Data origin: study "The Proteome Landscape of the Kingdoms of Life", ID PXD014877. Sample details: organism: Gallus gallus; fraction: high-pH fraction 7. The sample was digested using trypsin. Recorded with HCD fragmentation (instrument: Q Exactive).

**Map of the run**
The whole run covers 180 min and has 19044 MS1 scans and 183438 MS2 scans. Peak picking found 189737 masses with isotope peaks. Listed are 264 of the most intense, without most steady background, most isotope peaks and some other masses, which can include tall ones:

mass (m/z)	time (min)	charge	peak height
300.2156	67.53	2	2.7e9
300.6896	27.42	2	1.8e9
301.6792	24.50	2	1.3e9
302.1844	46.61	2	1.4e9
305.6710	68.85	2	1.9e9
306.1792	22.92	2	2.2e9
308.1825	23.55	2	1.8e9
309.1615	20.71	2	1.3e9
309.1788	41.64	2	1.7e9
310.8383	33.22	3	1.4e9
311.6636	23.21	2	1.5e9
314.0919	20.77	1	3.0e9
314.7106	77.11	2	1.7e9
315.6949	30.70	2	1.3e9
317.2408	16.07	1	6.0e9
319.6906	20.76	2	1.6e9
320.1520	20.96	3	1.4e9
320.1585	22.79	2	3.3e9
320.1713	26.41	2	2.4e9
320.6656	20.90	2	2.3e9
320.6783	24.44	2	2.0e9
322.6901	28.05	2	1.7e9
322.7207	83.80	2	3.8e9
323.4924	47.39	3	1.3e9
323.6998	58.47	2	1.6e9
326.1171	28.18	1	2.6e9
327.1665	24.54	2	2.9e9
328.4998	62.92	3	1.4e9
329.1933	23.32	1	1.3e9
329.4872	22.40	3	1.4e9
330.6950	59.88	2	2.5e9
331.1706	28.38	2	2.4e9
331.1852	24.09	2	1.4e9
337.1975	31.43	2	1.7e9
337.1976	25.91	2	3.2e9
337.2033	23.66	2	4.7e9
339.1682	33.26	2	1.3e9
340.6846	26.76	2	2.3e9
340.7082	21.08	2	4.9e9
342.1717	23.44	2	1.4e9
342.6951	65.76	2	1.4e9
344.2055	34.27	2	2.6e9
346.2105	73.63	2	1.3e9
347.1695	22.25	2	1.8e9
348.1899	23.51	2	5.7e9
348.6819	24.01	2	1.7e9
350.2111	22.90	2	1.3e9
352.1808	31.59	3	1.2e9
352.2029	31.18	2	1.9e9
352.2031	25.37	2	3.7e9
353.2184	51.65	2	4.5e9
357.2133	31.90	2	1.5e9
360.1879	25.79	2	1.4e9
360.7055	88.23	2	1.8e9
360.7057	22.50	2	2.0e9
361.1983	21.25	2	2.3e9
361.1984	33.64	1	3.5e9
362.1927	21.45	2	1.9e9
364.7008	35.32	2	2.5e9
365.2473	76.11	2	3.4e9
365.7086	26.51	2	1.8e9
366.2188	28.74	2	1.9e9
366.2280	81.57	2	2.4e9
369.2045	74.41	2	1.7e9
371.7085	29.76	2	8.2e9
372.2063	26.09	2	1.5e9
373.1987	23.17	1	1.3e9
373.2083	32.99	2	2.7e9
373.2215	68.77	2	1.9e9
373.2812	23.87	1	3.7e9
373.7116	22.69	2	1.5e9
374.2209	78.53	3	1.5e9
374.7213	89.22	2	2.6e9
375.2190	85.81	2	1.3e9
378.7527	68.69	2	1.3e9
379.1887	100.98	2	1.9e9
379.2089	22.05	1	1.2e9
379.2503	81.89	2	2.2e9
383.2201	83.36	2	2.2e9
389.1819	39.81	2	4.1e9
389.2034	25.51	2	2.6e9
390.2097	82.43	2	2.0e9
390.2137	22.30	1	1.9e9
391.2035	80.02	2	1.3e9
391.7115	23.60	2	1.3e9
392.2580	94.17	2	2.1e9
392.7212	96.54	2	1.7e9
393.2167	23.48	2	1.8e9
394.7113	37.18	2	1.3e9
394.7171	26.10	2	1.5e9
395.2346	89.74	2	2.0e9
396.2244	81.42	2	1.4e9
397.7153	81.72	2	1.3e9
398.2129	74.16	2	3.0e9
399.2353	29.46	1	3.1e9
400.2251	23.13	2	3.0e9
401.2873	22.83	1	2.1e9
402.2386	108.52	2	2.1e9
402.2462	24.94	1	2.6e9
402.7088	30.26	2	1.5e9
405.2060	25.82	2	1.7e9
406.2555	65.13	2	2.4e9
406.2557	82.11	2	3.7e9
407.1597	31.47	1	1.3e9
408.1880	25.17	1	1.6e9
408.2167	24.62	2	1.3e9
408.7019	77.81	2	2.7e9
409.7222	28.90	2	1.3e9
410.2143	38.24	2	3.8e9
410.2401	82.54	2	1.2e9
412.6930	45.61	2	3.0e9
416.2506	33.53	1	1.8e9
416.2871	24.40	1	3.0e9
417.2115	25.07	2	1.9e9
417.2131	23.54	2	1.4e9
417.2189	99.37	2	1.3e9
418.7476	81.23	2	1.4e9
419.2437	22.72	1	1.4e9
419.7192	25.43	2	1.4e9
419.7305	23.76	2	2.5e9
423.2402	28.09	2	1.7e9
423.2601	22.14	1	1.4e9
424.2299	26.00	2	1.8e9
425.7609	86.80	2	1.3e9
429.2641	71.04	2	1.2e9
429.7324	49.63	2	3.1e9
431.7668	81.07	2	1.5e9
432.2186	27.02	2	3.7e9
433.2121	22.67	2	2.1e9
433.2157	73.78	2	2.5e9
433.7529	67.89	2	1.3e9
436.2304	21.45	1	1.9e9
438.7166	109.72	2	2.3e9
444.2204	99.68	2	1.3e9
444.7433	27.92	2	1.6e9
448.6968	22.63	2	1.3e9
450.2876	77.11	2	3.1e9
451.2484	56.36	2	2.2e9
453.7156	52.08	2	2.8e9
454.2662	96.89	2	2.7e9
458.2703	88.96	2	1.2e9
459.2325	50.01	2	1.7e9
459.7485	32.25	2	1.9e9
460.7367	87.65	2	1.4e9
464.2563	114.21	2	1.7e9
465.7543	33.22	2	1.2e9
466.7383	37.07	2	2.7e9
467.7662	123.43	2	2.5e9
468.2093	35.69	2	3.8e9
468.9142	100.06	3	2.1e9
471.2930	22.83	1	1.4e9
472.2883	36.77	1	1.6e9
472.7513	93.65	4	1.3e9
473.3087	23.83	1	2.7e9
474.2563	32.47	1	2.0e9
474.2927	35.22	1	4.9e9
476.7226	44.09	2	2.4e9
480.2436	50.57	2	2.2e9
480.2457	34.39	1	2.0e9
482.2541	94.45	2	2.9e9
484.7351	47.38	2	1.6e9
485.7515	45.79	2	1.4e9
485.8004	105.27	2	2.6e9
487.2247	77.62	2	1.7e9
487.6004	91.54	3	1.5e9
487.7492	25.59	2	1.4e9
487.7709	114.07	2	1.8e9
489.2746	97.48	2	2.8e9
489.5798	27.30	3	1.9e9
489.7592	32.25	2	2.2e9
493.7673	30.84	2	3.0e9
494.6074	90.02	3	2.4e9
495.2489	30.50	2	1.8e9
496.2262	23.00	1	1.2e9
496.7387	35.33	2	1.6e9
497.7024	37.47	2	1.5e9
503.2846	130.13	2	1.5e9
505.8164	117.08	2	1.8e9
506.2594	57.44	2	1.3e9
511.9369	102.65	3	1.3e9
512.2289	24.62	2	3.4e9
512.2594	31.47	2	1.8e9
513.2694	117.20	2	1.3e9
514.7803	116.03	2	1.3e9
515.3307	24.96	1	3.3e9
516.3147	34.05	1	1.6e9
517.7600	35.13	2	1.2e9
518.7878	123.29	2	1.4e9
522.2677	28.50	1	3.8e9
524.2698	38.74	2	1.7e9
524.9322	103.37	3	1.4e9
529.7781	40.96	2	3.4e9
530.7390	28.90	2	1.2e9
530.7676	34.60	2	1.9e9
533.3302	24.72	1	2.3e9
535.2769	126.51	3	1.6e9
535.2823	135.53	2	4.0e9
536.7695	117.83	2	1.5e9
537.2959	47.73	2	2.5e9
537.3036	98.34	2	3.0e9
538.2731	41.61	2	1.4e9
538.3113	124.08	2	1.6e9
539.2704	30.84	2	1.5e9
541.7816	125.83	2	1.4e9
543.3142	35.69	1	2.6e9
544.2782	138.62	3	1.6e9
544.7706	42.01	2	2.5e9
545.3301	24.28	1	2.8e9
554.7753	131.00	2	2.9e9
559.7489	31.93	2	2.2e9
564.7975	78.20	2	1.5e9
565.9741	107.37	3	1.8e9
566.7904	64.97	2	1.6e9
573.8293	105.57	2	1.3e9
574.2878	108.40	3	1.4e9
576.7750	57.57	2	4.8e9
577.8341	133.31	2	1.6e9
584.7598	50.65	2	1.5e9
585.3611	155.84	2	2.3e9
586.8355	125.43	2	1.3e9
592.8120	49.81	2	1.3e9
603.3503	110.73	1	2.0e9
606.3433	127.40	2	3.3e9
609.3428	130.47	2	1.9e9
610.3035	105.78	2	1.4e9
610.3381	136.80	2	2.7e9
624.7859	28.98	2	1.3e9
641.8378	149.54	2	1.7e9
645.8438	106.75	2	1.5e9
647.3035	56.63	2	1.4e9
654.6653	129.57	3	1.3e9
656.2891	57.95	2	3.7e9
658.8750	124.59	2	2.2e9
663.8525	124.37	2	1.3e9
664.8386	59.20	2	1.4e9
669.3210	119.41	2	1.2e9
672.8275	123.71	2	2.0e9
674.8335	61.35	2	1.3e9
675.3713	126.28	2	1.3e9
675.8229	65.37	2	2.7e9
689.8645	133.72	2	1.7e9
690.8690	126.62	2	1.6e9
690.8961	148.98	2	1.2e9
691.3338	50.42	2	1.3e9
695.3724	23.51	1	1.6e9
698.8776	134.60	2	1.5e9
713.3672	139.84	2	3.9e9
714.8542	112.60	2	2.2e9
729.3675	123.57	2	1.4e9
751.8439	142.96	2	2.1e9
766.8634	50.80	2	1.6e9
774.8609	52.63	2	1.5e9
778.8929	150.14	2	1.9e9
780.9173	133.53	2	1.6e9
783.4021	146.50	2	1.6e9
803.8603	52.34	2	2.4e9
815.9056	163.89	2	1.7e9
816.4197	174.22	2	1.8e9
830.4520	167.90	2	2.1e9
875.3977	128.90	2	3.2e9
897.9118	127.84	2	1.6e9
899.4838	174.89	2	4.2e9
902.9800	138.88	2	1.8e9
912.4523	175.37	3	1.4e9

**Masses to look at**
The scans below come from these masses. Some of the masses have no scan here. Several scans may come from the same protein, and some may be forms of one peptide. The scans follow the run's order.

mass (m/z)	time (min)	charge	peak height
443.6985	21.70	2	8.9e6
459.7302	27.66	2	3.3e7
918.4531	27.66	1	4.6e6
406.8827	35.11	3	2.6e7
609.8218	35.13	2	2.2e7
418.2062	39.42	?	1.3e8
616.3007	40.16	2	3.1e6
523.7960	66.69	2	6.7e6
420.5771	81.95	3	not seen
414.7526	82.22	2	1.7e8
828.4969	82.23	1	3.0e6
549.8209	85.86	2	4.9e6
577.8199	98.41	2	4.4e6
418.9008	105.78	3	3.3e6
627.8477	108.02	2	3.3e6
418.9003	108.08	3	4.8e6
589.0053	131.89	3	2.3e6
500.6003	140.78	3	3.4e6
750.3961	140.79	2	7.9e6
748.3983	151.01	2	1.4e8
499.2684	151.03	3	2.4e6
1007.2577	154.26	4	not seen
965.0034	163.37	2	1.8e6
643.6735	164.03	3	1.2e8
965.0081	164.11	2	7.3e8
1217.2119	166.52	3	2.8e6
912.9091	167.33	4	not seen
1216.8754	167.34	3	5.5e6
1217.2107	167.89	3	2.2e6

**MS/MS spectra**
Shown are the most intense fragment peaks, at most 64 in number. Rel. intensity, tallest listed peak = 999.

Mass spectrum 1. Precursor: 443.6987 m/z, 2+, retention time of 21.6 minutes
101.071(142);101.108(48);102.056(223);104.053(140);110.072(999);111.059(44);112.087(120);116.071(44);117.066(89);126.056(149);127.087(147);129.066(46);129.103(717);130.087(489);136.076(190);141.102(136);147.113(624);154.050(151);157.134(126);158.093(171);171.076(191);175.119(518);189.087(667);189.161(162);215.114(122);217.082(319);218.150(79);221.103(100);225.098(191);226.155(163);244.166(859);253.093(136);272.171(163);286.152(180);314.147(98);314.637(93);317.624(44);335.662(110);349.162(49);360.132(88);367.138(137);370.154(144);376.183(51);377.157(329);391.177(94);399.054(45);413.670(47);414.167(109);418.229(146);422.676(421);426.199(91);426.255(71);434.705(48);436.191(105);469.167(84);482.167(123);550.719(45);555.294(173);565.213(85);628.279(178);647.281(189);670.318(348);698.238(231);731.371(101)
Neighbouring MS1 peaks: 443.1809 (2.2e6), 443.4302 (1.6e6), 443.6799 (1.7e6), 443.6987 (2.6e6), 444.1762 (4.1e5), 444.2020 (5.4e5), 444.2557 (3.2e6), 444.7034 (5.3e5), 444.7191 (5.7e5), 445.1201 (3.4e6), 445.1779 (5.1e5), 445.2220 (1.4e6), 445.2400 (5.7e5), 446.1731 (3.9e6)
Putative IDs: no reliable match

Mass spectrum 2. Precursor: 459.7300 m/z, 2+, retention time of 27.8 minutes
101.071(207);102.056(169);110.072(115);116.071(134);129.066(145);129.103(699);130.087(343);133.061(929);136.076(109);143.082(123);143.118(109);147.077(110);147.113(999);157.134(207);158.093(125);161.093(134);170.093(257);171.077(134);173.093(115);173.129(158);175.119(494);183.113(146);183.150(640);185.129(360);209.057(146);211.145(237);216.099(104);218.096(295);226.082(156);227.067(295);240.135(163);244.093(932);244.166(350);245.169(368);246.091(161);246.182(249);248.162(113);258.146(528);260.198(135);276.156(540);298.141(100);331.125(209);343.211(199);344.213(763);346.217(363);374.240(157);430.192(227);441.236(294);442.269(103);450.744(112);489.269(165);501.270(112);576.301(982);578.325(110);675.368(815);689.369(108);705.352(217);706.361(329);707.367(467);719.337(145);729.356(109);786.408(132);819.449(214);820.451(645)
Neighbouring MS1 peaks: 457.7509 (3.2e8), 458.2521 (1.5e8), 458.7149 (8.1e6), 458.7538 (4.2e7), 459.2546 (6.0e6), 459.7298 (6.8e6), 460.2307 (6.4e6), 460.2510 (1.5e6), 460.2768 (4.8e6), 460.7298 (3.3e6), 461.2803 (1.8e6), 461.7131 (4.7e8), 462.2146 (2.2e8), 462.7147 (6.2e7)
Putative IDs:
- DQVSDQVK - high, 99%
Source protein: Max-like protein X (A0A8V0ZIQ2)
Ion assignments: y1 at 147.113, y5 at 576.301, b2 at 244.093, y6 at 675.368, y1-H2O at 129.103, y1-NH3 at 130.087, b2-NH3 at 227.067, y2 at 246.182, b4 at 430.192, internal-SDQ at 331.125, immonium Q at 101.071, y4 at 489.269, y3 at 374.240, b2-H2O at 226.082, y7-NH3 at 786.408, a2 at 216.099

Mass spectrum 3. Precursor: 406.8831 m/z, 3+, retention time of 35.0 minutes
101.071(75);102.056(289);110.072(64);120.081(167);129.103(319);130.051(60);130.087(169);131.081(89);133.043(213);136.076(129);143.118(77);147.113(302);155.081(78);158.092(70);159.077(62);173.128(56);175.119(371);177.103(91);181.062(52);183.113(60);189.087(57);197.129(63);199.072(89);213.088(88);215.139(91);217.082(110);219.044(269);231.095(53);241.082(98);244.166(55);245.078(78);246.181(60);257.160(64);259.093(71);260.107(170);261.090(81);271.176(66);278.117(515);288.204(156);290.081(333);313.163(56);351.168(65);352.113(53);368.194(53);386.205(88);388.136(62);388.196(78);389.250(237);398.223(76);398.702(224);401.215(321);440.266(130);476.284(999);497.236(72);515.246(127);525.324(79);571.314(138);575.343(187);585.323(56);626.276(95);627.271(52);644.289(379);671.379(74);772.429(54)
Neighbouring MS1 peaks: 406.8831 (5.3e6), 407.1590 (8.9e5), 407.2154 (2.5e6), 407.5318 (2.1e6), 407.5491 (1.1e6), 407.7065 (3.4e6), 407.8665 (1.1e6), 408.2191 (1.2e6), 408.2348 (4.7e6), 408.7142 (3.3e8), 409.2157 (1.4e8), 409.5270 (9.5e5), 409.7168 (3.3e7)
Putative IDs:
- KQEEEVSTLR - high, 99%
Source protein: Max-like protein X (A0A8V0ZIQ2)
Ion assignments: y4 at 476.284, b5 at 644.289, y1 at 175.119, immonium E at 102.056, y3 at 389.250, y2 at 288.204, b4 at 515.246, b5-H2O at 626.276, b3 at 386.205, immonium Q at 101.071, b4-H2O at 497.236, y1-NH3 at 158.092, y2-NH3 at 271.176, b2 at 257.160, internal-EEE at 388.136, b3-H2O at 368.194

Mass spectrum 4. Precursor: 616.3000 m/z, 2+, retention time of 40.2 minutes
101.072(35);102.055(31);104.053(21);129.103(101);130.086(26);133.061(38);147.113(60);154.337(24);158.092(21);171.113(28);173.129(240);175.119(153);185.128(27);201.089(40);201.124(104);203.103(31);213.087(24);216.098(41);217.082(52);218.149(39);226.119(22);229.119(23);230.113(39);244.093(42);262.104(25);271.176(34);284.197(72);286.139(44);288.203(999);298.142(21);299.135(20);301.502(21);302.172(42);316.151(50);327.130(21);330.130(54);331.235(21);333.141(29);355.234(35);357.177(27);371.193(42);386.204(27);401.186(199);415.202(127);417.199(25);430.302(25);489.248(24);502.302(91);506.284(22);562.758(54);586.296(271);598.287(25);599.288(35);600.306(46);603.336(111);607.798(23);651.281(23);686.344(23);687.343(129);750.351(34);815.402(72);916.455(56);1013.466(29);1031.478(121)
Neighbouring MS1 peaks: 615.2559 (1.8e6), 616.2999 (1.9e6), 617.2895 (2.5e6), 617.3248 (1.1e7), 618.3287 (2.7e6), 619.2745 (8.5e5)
Putative IDs:
- SIDTQTPGGAER - high, 99%
Source protein: Family with sequence similarity 117 member B (FAM117B, A0A8V1A6K3)
Ion assignments: y6 at 586.296, a2 at 173.129, y1 at 175.119, y7 at 687.343, y10 at 1031.478, b2 at 201.124, y8 at 815.402, y9 at 916.455, b3 at 316.151, immonium Q at 101.072, immonium E at 102.055, y10-H2O at 1013.466, b4 at 417.199, y5 at 489.248, b3-H2O at 298.142, y1-NH3 at 158.092

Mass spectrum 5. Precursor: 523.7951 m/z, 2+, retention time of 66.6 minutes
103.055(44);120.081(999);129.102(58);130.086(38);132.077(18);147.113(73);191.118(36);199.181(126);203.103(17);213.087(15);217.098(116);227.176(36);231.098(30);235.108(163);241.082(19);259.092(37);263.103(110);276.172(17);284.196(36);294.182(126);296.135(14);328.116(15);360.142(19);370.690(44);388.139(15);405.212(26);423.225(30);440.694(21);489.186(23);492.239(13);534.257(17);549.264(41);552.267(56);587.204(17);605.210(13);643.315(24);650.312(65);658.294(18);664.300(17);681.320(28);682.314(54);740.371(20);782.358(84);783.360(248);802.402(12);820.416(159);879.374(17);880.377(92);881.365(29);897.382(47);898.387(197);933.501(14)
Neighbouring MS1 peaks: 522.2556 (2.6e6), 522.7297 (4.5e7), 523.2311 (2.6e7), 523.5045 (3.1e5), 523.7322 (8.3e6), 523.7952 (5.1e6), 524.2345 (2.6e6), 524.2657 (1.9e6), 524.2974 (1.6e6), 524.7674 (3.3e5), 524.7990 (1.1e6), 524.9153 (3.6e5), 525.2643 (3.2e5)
Putative IDs:
- IIGLTGGSGSGK - high, 99%
Source protein: Max-like protein X (A0A8V0ZIQ2)
Ion assignments: y10 at 820.416, a2 at 199.181, y1 at 147.113, y8 at 650.312, y1-H2O at 129.102, y7 at 549.264, y1-NH3 at 130.086, b2 at 227.176, b3 at 284.196, y11 at 933.501, y6 at 492.239, y10-H2O at 802.402

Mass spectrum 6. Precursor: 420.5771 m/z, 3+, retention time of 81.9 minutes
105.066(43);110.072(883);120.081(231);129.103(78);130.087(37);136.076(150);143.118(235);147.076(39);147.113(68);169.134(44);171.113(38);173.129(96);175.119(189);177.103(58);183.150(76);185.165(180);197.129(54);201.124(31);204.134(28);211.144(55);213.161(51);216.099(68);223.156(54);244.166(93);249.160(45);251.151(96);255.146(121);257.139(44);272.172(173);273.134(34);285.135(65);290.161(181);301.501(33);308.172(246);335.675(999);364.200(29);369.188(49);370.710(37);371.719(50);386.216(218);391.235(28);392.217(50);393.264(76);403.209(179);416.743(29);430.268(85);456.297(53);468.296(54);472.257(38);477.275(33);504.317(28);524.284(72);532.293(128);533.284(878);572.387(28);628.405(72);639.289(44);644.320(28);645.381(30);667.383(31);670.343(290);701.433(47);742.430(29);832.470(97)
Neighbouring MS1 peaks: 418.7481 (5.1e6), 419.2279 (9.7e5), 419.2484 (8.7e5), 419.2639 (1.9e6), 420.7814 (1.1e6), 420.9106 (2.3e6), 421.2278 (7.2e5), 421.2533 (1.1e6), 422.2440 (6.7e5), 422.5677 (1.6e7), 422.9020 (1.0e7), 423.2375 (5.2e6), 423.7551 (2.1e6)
Putative IDs:
- VLSQMEK[Carbamidomethyl]IVR - low, 40%
- anything else - low, 60%
Source protein: Aspartate aminotransferase, cytoplasmic (GOT1, P00504), if the peptide is right
Ion assignments: y1 at 175.119, a2 at 185.165, y6 at 832.470, y8^2 at 524.284, b2 at 213.161, y5 at 701.433, y7-NH3^2 at 472.257, y6^2 at 416.743, y4 at 572.387

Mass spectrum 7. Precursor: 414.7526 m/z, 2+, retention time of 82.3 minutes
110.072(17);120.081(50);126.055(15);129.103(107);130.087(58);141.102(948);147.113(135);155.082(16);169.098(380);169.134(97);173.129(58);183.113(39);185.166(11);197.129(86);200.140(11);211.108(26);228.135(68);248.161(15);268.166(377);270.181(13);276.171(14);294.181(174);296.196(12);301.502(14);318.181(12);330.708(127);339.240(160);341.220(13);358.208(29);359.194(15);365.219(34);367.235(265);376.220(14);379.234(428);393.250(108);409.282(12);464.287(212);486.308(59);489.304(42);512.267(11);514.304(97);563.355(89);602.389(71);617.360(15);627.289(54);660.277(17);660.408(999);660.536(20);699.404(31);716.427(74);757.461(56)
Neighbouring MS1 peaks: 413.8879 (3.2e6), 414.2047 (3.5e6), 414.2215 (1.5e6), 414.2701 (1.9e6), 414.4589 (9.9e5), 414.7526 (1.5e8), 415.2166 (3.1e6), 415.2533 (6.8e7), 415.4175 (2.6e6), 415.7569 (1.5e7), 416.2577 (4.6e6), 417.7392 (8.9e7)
Putative IDs:
- APPVAVFK - high, 99%
Source protein: Aspartate aminotransferase, cytoplasmic (GOT1, P00504)
Ion assignments: y6 at 660.408, a2 at 141.102, y7^2 at 379.234, b2 at 169.098, internal-PVA at 268.166, internal-PVAV at 367.235, y4 at 464.287, y2 at 294.181, y1 at 147.113, y6^2 at 330.708, y3 at 393.250, y1-H2O at 129.103, internal-PV-CO at 169.134, internal-PVAVF at 514.304, y5 at 563.355, internal-PV at 197.129, y1-NH3 at 130.087, y7 at 757.461, immonium F at 120.081, b4 at 365.219, y2-H2O at 276.171, y3-NH3 at 376.220, internal-VAV at 270.181, internal-AVF at 318.181

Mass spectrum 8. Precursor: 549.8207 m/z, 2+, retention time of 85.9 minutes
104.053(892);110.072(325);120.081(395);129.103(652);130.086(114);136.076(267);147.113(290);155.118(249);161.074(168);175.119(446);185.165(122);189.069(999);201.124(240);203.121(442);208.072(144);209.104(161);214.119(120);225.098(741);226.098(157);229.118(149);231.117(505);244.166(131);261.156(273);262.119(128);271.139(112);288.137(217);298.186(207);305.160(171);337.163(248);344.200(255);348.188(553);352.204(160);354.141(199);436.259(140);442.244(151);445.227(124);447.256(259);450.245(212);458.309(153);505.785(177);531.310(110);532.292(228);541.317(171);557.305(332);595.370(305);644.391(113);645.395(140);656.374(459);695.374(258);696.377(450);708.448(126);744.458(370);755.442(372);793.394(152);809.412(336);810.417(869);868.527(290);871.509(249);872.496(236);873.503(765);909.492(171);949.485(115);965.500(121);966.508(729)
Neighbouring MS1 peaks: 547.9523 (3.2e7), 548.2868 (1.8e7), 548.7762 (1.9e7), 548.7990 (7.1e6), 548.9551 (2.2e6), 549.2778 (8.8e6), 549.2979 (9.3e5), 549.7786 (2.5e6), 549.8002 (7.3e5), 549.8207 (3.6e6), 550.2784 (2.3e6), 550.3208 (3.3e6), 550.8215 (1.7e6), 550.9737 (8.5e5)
Putative IDs:
- VMIVVGGQAPK - high, 99%
Source protein: Kelch-like protein 3 (KLHL3, Q9UH77, Homo sapiens)
Ion assignments: immonium M at 104.053, y1-H2O at 129.103, b2 at 231.117, a2 at 203.121, y8 at 755.442, y6 at 557.305, y9 at 868.527, y1 at 147.113, b3 at 344.200, y2 at 244.166, internal-VGG at 214.119, y1-NH3 at 130.086

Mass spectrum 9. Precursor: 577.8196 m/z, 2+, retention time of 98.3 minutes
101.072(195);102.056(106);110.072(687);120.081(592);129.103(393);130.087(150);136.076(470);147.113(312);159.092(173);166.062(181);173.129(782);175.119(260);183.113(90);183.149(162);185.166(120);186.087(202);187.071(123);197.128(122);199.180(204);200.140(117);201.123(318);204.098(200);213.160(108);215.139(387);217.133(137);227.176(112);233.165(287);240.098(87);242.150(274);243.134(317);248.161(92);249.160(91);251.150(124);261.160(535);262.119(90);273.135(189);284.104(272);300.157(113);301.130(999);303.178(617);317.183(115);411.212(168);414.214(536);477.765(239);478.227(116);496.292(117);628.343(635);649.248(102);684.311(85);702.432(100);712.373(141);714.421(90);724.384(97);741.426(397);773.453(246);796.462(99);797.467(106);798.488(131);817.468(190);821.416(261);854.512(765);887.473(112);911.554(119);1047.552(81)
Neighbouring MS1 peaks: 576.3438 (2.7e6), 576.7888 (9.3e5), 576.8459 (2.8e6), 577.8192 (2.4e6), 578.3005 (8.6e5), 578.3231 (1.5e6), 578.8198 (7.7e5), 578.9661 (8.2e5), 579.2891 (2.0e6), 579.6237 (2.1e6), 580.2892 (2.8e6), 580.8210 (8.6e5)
Putative IDs:
- YHLLPLDQR - high, 99%
Source protein: Kelch-like protein 3 (KLHL3, Q9UH77, Homo sapiens)
Ion assignments: b2 at 301.130, y7 at 854.512, immonium H at 110.072, y5 at 628.343, y2 at 303.178, b3 at 414.214, immonium Y at 136.076, y6 at 741.426, y1 at 175.119, immonium Q at 101.072, a2 at 273.135, y8^2 at 496.292

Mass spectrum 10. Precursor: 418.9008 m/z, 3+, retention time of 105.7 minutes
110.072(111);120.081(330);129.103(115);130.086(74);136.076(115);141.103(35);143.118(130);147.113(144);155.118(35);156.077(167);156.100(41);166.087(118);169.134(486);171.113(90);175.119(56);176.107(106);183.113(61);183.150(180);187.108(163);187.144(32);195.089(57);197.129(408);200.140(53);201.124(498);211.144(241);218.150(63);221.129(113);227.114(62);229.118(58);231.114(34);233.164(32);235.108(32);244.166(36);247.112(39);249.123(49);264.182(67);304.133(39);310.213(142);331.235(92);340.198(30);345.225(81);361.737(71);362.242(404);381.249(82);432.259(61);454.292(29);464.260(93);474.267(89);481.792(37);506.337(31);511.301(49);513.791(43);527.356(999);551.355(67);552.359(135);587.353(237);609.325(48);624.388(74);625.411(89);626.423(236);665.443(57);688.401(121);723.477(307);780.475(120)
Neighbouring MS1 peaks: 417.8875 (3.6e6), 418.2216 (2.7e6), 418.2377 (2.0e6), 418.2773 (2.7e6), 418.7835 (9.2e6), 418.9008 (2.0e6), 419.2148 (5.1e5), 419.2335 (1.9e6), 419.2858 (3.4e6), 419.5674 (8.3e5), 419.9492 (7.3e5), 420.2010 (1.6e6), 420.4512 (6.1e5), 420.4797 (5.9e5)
Putative IDs:
- DIVM[Oxidation]GVLHQVK - high, 99%
Source protein: Max-like protein X (A0A8V0ZIQ2)
Ion assignments: a2 at 201.124, y1 at 147.113, y7 at 780.475, y1-H2O at 129.103, immonium H at 110.072, y8^2 at 464.260, y1-NH3 at 130.086, y5 at 624.388, y8-CH4SO^2 at 432.259, b2 at 229.118, y4 at 511.301, y9^2 at 513.791, y9-CH4SO^2 at 481.792

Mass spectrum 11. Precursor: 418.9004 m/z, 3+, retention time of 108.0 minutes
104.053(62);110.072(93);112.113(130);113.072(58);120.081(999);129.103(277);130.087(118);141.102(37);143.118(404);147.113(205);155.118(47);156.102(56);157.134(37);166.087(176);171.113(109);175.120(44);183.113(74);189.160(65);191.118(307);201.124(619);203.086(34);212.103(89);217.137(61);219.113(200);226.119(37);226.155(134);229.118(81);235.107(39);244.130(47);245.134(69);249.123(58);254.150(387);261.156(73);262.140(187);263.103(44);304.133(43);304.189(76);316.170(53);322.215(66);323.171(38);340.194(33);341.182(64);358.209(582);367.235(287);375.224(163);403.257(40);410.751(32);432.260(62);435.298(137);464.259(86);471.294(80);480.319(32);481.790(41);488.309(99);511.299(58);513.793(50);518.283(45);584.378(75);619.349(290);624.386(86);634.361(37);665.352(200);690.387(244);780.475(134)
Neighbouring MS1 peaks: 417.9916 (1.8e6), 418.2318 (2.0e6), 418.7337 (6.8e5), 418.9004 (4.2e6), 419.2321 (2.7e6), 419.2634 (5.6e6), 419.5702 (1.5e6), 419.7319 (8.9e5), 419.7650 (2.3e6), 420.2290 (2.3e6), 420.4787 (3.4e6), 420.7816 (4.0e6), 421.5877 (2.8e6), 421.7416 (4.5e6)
Same precursor as scan 10, but 2 min later. Recurring here: scan 10's b2, y1, y4, y5, y7, y8^2 and y9^2.
Putative IDs:
- DIVM[Oxidation]GVLHQVK - high, 99%
Source protein: Max-like protein X (A0A8V0ZIQ2)
Ion assignments: a2 at 201.124, y1-H2O at 129.103, y1 at 147.113, y7 at 780.475, y1-NH3 at 130.087, immonium H at 110.072, y8^2 at 464.259, y5 at 624.386, b2 at 229.118, immonium M at 104.053, y8-CH4SO^2 at 432.260, y4 at 511.299, y9^2 at 513.793

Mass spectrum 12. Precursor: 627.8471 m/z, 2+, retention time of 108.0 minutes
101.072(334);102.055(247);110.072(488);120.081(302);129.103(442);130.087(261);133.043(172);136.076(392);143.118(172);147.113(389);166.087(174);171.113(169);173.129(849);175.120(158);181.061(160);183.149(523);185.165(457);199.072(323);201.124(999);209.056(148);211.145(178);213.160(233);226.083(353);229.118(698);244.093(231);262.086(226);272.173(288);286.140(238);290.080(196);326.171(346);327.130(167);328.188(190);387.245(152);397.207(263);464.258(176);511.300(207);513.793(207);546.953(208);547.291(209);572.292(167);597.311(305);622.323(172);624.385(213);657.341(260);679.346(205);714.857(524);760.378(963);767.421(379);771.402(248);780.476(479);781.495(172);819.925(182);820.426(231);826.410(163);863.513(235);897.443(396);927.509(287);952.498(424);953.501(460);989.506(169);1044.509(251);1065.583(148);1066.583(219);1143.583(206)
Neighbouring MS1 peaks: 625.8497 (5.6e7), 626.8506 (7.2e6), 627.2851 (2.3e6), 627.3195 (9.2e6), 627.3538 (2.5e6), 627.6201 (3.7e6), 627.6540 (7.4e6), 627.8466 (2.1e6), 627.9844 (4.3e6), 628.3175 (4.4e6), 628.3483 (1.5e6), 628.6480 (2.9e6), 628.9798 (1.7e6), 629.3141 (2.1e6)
The same neutral mass as scan 11, at another charge and at about the same time. The peaks in common include scan 11's b2, y1, y4, y5, y7, y8^2 and y9^2.
Putative IDs:
- DIVM[Oxidation]GVLHQVK - high, 99%
Source protein: Max-like protein X (A0A8V0ZIQ2)
Ion assignments: a2 at 201.124, b2 at 229.118, immonium H at 110.072, y7 at 780.476, y1-H2O at 129.103, y1 at 147.113, immonium Q at 101.072, y8 at 927.509, y1-NH3 at 130.087, y8-CH4SO at 863.513, y5 at 624.385, y4 at 511.300, y9^2 at 513.793, b3 at 328.188, y8^2 at 464.258

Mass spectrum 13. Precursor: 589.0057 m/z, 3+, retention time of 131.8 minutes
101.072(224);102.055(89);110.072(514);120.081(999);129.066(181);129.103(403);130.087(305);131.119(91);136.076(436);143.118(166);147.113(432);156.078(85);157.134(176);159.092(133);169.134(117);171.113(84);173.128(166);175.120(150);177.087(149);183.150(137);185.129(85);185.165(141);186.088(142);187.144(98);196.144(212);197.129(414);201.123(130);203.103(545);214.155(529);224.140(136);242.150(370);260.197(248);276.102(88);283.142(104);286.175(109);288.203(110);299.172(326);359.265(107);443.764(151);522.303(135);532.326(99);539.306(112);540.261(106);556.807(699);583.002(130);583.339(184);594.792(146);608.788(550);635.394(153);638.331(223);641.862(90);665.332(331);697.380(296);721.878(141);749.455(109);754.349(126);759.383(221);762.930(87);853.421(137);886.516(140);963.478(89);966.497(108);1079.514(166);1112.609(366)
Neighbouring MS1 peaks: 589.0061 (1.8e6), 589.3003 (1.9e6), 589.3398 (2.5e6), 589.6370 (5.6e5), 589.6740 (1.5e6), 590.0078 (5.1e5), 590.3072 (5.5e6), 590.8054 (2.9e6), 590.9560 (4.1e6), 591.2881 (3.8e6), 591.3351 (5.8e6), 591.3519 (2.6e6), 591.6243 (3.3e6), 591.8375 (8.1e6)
Putative IDs:
- QIIQGLPEHNYIVLK - high, 99%
Source protein: Rho GTPase activating protein 8 (ARHGAP8, A0A8V0YS21)
Ion assignments: y9^2 at 556.807, a2 at 214.155, immonium H at 110.072, immonium Y at 136.076, y1 at 147.113, y1-H2O at 129.103, b2 at 242.150, y9 at 1112.609, internal-IQG at 299.172, y1-NH3 at 130.087, y12-NH3^2 at 697.380, y2 at 260.197, a1 at 101.072, b11-H2O^2 at 638.331, prec-H2O^3+i at 583.339, internal-GL-CO at 143.118, b6-H2O at 635.394, y7^2 at 443.764, internal-QG at 186.088, y7 at 886.516, b2-H2O at 224.140, b5-H2O at 522.303, prec-H2O^3 at 583.002, internal-PEHNYI at 754.349, y6 at 749.455, y3 at 359.265, y11^2 at 641.862, immonium E at 102.055, internal-GL at 171.113

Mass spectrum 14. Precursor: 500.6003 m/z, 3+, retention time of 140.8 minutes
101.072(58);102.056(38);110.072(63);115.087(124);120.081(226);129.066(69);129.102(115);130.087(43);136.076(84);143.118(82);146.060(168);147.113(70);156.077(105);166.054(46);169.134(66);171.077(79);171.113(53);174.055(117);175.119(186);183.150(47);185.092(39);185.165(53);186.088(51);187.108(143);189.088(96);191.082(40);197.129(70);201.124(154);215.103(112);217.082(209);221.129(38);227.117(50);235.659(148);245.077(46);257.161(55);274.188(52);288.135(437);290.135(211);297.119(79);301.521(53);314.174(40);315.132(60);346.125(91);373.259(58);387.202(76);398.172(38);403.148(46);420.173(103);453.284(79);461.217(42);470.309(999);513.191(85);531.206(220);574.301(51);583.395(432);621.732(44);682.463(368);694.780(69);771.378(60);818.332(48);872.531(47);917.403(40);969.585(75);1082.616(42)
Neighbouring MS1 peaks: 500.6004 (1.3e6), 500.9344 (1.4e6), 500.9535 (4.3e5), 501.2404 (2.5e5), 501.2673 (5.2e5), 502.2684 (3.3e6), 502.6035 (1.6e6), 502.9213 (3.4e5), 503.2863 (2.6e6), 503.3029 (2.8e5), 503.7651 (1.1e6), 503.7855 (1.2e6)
Putative IDs:
- TDEGQPW[Trp->Kynurenin]VLPVVR - fairly high, 90%
Source protein: Aspartate aminotransferase, cytoplasmic (GOT1, P00504)
Ion assignments: y4 at 470.309, internal-PW[Trp->Kynurenin] at 288.135, y5 at 583.395, y6 at 682.463, b5 at 531.206, b2 at 217.082, y1 at 175.119, y4^2 at 235.659, a2 at 189.088, b3 at 346.125, b5-H2O at 513.191, y4-NH3 at 453.284, internal-EGQ-H2O at 297.119, internal-PW[Trp->Kynurenin]V at 387.202, y8 at 969.585, internal-PV at 197.129, internal-PV-CO at 169.134, internal-EGQ at 315.132, y3 at 373.259, immonium Q at 101.072, y2-NH3 at 257.161, y2 at 274.188, internal-GQ at 186.088, b7 at 818.332, y7 at 872.531, b4 at 403.148, internal-DE at 245.077, b8 at 917.403, immonium E at 102.056

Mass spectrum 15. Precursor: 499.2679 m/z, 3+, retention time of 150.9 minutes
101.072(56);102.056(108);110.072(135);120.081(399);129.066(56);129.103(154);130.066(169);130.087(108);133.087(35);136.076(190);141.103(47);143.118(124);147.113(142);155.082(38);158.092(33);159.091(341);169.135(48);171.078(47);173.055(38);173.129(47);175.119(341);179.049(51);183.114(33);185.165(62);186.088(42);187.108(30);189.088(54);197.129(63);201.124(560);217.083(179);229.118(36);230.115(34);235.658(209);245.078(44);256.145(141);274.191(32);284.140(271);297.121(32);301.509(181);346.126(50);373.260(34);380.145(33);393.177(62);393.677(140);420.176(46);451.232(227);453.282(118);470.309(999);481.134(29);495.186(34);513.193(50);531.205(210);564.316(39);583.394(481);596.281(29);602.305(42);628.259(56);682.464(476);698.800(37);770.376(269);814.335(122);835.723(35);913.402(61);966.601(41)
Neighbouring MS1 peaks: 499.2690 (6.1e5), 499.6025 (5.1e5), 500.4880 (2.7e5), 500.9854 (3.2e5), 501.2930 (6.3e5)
Compared with scan 14, the neutral mass is about 4.00 Da lighter. The peaks in common include scan 14's b5, y1, y2, y3, y4, y4^2, y5 and y6. Moved by the same mass: scan 14's b7 to 814.335, b8 to 913.402.
Putative IDs:
- TDEGQPWVLPVVR - high, 99%
Source protein: Aspartate aminotransferase, cytoplasmic (GOT1, P00504)
Ion assignments: y4 at 470.309, y5 at 583.394, y6 at 682.464, immonium W at 159.091, y1 at 175.119, internal-PW at 284.140, b5 at 531.205, y4^2 at 235.658, b2 at 217.083, internal-PW-CO at 256.145, b7 at 814.335, y4-NH3 at 453.282, immonium E at 102.056, internal-PV at 197.129, b8 at 913.402, b6 at 628.259, immonium Q at 101.072, a2 at 189.088, b5-H2O at 513.193, b3 at 346.126, internal-PV-CO at 169.135, internal-DE at 245.078, internal-GQ at 186.088, y3 at 373.260, y1-NH3 at 158.092, y2 at 274.191

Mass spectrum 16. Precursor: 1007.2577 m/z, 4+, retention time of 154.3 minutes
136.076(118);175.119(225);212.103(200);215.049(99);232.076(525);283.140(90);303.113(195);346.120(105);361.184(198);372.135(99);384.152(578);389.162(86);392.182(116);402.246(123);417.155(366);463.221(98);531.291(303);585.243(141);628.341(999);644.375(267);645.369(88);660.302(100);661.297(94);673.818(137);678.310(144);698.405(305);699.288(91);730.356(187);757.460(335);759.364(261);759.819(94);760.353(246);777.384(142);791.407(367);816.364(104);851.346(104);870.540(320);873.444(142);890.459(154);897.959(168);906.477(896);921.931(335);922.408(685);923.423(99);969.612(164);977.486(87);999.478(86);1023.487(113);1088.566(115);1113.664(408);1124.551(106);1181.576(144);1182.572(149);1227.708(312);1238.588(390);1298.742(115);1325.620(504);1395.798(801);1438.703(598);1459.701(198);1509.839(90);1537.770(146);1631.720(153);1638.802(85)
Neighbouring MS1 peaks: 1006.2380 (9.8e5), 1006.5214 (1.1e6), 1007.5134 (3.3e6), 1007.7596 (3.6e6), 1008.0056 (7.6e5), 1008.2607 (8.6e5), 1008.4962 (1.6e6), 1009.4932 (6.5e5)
Putative IDs: not identified

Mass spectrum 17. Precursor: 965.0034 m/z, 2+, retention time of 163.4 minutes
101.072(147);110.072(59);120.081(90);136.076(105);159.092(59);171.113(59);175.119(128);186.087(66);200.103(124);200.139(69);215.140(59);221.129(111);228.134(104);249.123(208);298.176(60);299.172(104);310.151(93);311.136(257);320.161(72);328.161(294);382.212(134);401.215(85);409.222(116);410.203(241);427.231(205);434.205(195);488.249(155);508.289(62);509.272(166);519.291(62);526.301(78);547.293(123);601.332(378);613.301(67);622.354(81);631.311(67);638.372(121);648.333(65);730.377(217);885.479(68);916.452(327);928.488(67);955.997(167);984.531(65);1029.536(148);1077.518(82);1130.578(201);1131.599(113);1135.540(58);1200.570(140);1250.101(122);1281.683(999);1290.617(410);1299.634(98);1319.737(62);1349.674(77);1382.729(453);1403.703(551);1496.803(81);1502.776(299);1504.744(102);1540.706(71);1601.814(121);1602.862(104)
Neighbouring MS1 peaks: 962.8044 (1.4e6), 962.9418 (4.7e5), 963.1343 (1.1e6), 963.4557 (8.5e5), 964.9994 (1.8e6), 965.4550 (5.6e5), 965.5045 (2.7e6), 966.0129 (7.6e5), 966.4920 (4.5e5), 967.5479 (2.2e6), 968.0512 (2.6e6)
Putative IDs:
- QAQVVLC[Carbamidomethyl]TLWEPEVTR - high, 99%
Source protein: Max-like protein X (A0A8V0ZIQ2)
Ion assignments: y11 at 1403.703, y10 at 1290.617, y5 at 601.332, y7 at 916.452, y12 at 1502.776, b3 at 328.161, b3-NH3 at 311.136, b4-NH3 at 410.203, y6 at 730.377, b4 at 427.231, y9 at 1130.578, prec-H2O^2 at 955.997, b5-NH3 at 509.272, y8 at 1029.536, a1 at 101.072, y1 at 175.119, b2 at 200.103, b4-H2O at 409.222, internal-QV at 228.134, internal-AQV at 299.172, b3-H2O at 310.151, b6-NH3 at 622.354, b5 at 526.301, internal-QV-CO at 200.139, b5-H2O at 508.289, internal-TL at 215.140, immonium W at 159.092

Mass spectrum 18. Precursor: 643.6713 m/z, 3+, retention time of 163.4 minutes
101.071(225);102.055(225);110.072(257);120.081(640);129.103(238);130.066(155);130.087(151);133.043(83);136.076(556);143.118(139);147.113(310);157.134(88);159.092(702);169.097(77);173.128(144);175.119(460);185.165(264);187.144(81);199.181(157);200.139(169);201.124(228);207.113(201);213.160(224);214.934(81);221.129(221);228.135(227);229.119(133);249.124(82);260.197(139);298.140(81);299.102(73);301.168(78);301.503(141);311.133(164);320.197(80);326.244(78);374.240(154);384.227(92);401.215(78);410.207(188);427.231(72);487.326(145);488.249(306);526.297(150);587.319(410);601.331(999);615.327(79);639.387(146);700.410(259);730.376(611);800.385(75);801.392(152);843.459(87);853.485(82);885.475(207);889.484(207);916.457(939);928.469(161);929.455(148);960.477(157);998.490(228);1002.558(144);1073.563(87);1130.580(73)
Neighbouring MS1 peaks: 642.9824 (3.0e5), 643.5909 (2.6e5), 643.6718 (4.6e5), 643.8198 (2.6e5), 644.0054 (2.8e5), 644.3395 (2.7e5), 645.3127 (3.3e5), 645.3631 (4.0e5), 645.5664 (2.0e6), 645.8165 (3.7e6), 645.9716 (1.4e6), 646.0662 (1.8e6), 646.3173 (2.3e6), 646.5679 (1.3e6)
Same neutral mass as scan 17, at another charge and at about the same time. Recurring here: that scan's b4, b5, y1, y5, y6, y7 and y9.
Putative IDs:
- QAQVVLC[Carbamidomethyl]TLWEPEVTR - high, 99%
Source protein: Max-like protein X (A0A8V0ZIQ2)
Ion assignments: y5 at 601.331, y7 at 916.457, immonium W at 159.092, y6 at 730.376, y1 at 175.119, immonium E at 102.055, a1 at 101.071, b4-NH3 at 410.207, b3-NH3 at 311.133, b5 at 526.297, b6 at 639.387, immonium C(cam) at 133.043, y5^2 at 301.168, y9 at 1130.580, b4 at 427.231

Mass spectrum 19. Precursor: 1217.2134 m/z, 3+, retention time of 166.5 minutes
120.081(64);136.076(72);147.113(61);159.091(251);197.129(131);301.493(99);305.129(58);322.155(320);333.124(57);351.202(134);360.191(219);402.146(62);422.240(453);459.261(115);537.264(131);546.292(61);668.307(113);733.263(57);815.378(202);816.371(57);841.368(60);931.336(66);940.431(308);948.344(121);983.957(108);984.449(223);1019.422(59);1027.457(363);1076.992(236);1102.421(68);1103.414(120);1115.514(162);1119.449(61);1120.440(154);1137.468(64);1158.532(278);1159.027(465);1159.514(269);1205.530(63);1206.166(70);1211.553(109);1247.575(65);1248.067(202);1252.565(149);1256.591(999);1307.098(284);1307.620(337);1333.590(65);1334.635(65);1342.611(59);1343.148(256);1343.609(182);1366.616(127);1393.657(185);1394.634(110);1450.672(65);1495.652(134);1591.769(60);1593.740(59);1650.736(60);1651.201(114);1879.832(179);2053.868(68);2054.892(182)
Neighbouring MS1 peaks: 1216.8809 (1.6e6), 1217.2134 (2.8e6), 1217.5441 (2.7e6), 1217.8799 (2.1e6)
Putative IDs:
- WYN[Deamidated]GNNNTATPVYVSSPTWENHNSVFMDAGFK isolated at M+1 - medium, 65%
- WYNGNN[Deamidated]NTATPVYVSSPTWENHNSVFMDAGFK isolated at M+1 - very low, 10%
- WYNGN[Deamidated]NNTATPVYVSSPTWENHNSVFMDAGFK isolated at M+1 - very low, 10%
- anything else - very low, 15%
Source protein: Aspartate aminotransferase, cytoplasmic (GOT1, P00504)
Ion assignments (first sequence): y22^2 at 1256.591, y20^2+i at 1159.027, y4 at 422.240, y18^2 at 1027.457, a2 at 322.155, y16^2 at 940.431, y23^2 at 1307.098, y20^2 at 1158.532, immonium W at 159.091, y19^2 at 1076.992, y9-NH3 at 984.449, internal-PVY at 360.191, y22-NH3^2 at 1248.067, y7 at 815.378, y16 at 1879.832, y10 at 1115.514, b10-NH3 at 1120.440, y11 at 1252.565, y3 at 351.202, y13 at 1495.652, internal-PV at 197.129, y5 at 537.264, y12 at 1366.616, b8-NH3 at 948.344, internal-PVYV at 459.261, y6 at 668.307, y17^2 at 983.957, immonium Y at 136.076, y18 at 2053.868, y22-H2O^2 at 1247.575, b12 at 1333.590, immonium F at 120.081, b10 at 1137.468, internal-PVYVS at 546.292, b10-H2O at 1119.449, y1 at 147.113, y14^2 at 841.368, y24^2 at 1342.611, b6-NH3 at 733.263

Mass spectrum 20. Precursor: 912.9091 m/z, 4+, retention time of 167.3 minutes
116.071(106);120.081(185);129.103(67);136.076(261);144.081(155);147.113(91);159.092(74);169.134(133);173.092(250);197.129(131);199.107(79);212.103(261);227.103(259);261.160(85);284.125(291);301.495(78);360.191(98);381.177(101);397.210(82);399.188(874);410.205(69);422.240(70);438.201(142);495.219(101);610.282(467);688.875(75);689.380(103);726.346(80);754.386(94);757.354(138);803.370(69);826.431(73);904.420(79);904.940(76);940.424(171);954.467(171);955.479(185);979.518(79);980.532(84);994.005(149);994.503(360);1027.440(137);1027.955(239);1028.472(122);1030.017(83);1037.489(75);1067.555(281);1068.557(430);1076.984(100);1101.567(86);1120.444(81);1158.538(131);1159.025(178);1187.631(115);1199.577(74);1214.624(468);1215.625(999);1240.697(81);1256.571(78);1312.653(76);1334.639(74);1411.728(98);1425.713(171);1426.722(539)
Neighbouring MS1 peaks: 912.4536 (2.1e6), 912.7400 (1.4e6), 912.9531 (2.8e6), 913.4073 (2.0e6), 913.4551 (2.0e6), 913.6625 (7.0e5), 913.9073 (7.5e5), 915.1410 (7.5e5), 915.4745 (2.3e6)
Putative IDs:
- WYN[Deamidated]GNNNTATPVYVSSPTWENHNSVFMDAGFK - low, 40%
- WYNGNNN[Deamidated]TATPVYVSSPTWENHNSVFMDAGFK - very low, 5%
- WYNGN[Deamidated]NNTATPVYVSSPTWENHNSVFMDAGFK - very low, 5%
- WYNGNN[Deamidated]NTATPVYVSSPTWENHNSVFMDAGFK - very low, 5%
- anything else - low, 45%
Source protein: Aspartate aminotransferase, cytoplasmic (GOT1, P00504), if the peptide is right
Ion assignments (first sequence): y7-H2O^2 at 399.188, immonium Y at 136.076, immonium F at 120.081, y16^2 at 940.424, y18^2 at 1027.440, y20^2 at 1158.538, y19^2 at 1076.984, internal-PVY at 360.191, y1 at 147.113, b10-NH3 at 1120.444, y22^2 at 1256.571, immonium W at 159.092, y4 at 422.240, y1-H2O at 129.103

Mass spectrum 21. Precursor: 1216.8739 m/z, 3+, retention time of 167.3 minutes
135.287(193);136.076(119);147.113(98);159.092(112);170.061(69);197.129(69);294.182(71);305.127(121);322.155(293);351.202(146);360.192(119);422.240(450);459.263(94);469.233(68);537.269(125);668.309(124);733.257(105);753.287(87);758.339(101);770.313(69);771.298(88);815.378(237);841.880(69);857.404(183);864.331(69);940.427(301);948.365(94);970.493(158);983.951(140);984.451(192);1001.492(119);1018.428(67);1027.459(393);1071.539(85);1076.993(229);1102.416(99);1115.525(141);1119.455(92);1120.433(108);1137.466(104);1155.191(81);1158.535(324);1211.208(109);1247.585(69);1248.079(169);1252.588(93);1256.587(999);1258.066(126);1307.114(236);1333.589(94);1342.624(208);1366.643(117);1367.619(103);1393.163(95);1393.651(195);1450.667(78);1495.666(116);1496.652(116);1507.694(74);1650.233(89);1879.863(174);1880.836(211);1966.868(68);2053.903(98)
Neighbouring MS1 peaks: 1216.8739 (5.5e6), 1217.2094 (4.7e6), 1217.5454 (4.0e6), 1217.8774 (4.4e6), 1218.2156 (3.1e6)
Putative IDs:
- WYN[Deamidated]GNNNTATPVYVSSPTWENHNSVFMDAGFK - low, 45%
- WYNGNNN[Deamidated]TATPVYVSSPTWENHNSVFMDAGFK - very low, 25%
- WYNGNN[Deamidated]NTATPVYVSSPTWENHNSVFMDAGFK - very low, 20%
- WYNGN[Deamidated]NNTATPVYVSSPTWENHNSVFMDAGFK - very low, 5%
The site of the modification is ambiguous.
Source protein: Aspartate aminotransferase, cytoplasmic (GOT1, P00504)
Ion assignments (first sequence): y22^2 at 1256.587, y4 at 422.240, y18^2 at 1027.459, y20^2 at 1158.535, y16^2 at 940.427, a2 at 322.155, y7 at 815.378, y23^2 at 1307.114, y19^2 at 1076.993, y24^2 at 1342.624, y9-NH3 at 984.451, y16 at 1879.863, y22-NH3^2 at 1248.079, y3 at 351.202, y10 at 1115.525, y17^2 at 983.951, y5 at 537.269, y6 at 668.309, internal-PVY at 360.192, y9 at 1001.492, immonium Y at 136.076, y12 at 1366.643, b13 at 1496.652, y13 at 1495.666, immonium W at 159.092, prec-NH3^3 at 1211.208, b10-NH3 at 1120.433, b6-NH3 at 733.257, b10 at 1137.466, y18 at 2053.903, y1 at 147.113, y25^2 at 1393.163, internal-PVYV at 459.263, b12 at 1333.589, b8-NH3 at 948.365, y11 at 1252.588, b10-H2O at 1119.455, y30^2 at 1650.233, y2 at 294.182, internal-PV at 197.129, b7 at 864.331, y22-H2O^2 at 1247.585, y17 at 1966.868

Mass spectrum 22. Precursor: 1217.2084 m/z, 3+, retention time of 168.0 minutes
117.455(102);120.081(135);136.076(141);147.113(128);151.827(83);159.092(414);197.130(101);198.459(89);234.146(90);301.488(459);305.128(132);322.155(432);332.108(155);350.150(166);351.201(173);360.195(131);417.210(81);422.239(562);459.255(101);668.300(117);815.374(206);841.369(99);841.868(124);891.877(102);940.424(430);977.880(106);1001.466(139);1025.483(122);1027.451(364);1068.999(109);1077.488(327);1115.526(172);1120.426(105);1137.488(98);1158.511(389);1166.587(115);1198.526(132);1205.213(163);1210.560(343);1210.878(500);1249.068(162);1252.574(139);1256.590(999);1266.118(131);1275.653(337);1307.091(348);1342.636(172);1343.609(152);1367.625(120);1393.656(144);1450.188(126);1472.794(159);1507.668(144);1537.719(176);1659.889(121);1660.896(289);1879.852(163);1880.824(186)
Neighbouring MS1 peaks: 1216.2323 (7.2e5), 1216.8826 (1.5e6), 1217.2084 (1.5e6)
Putative IDs:
- WYN[Deamidated]GNNNTATPVYVSSPTWENHNSVFMDAGFK isolated at M+1 - low, 50%
- WYNGNN[Deamidated]NTATPVYVSSPTWENHNSVFMDAGFK isolated at M+1 - very low, 20%
- WYNGNNN[Deamidated]TATPVYVSSPTWENHNSVFMDAGFK isolated at M+1 - very low, 10%
- WYNGN[Deamidated]NNTATPVYVSSPTWENHNSVFMDAGFK isolated at M+1 - very low, 10%
Source protein: Aspartate aminotransferase, cytoplasmic (GOT1, P00504)
Ion assignments (first sequence): y22^2 at 1256.590, y4 at 422.239, prec-H2O^3 at 1210.878, a2 at 322.155, y16^2 at 940.424, immonium W at 159.092, y20^2 at 1158.511, y18^2 at 1027.451, y23^2 at 1307.091, y7 at 815.374, y3 at 351.201, y24^2 at 1342.636, y10 at 1115.526, b2 at 350.150, y16 at 1879.852, immonium Y at 136.076, y11 at 1252.574, y9 at 1001.466, immonium F at 120.081, y1 at 147.113, y26^2 at 1450.188, y14^2+i at 841.868, y6 at 668.300, b10-NH3 at 1120.426, internal-PV at 197.130, y14^2 at 841.369

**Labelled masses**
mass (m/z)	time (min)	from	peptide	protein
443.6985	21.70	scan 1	unlabelled	-
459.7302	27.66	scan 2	DQVSDQVK	Max-like protein X (A0A8V0ZIQ2)
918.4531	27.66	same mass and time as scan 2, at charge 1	DQVSDQVK	Max-like protein X (A0A8V0ZIQ2)
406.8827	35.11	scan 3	KQEEEVSTLR	Max-like protein X (A0A8V0ZIQ2)
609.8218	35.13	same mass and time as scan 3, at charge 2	KQEEEVSTLR	Max-like protein X (A0A8V0ZIQ2)
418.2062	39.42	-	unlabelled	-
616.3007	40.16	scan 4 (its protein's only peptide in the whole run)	SIDTQTPGGAER	FAM117B (rests on one peptide)
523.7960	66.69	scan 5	IIGLTGGSGSGK	Max-like protein X (A0A8V0ZIQ2)
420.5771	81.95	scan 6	VLSQMEK[Carbamidomethyl]IVR (only a guess)	GOT1, if the peptide is right
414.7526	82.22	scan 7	APPVAVFK	GOT1
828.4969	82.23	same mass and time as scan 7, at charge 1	APPVAVFK	GOT1
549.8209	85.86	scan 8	VMIVVGGQAPK	KLHL3
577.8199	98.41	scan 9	YHLLPLDQR	KLHL3
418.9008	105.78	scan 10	DIVM[Oxidation]GVLHQVK	Max-like protein X (A0A8V0ZIQ2)
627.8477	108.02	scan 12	DIVM[Oxidation]GVLHQVK	Max-like protein X (A0A8V0ZIQ2)
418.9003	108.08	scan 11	DIVM[Oxidation]GVLHQVK	Max-like protein X (A0A8V0ZIQ2)
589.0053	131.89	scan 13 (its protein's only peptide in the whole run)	QIIQGLPEHNYIVLK	ARHGAP8 (rests on one peptide)
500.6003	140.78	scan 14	TDEGQPW[Trp->Kynurenin]VLPVVR	GOT1
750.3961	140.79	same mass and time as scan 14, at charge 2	TDEGQPW[Trp->Kynurenin]VLPVVR	GOT1
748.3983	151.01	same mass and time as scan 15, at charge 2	TDEGQPWVLPVVR	GOT1
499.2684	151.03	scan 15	TDEGQPWVLPVVR	GOT1
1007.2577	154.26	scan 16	unlabelled	-
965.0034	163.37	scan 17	QAQVVLC[Carbamidomethyl]TLWEPEVTR	Max-like protein X (A0A8V0ZIQ2)
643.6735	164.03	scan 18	QAQVVLC[Carbamidomethyl]TLWEPEVTR	Max-like protein X (A0A8V0ZIQ2)
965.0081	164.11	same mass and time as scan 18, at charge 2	QAQVVLC[Carbamidomethyl]TLWEPEVTR	Max-like protein X (A0A8V0ZIQ2)
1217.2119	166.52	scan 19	WYN[Deamidated]GNNNTATPVYVSSPTWENHNSVFMDAGFK isolated at M+1 (uncertain)	GOT1
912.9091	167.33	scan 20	WYN[Deamidated]GNNNTATPVYVSSPTWENHNSVFMDAGFK (only a guess)	GOT1, if the peptide is right
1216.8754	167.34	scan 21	WYN[Deamidated]GNNNTATPVYVSSPTWENHNSVFMDAGFK (site uncertain)	GOT1
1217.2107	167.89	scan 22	WYN[Deamidated]GNNNTATPVYVSSPTWENHNSVFMDAGFK isolated at M+1 (uncertain)	GOT1

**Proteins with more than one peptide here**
- Scans 2, 3, 5, 10, 11, 12, 17 and 18: 5 peptides of Max-like protein X (A0A8V0ZIQ2). These scans cover residues 69-80, 236-251, 378-387, 416-423 and 469-479 of its 483 residues.
- Scans 7, 14, 15, 19, 21 and 22: 3 peptides of Aspartate aminotransferase, cytoplasmic (GOT1, P00504). These scans cover residues 12-19, 42-54 and 122-153 of its 412 residues. Scans 6 and 20 may belong here too.
- Scans 8 and 9: 2 peptides of Kelch-like protein 3 (KLHL3, Q9UH77, Homo sapiens). These scans cover residues 275-283 and 302-312 of its 587 residues.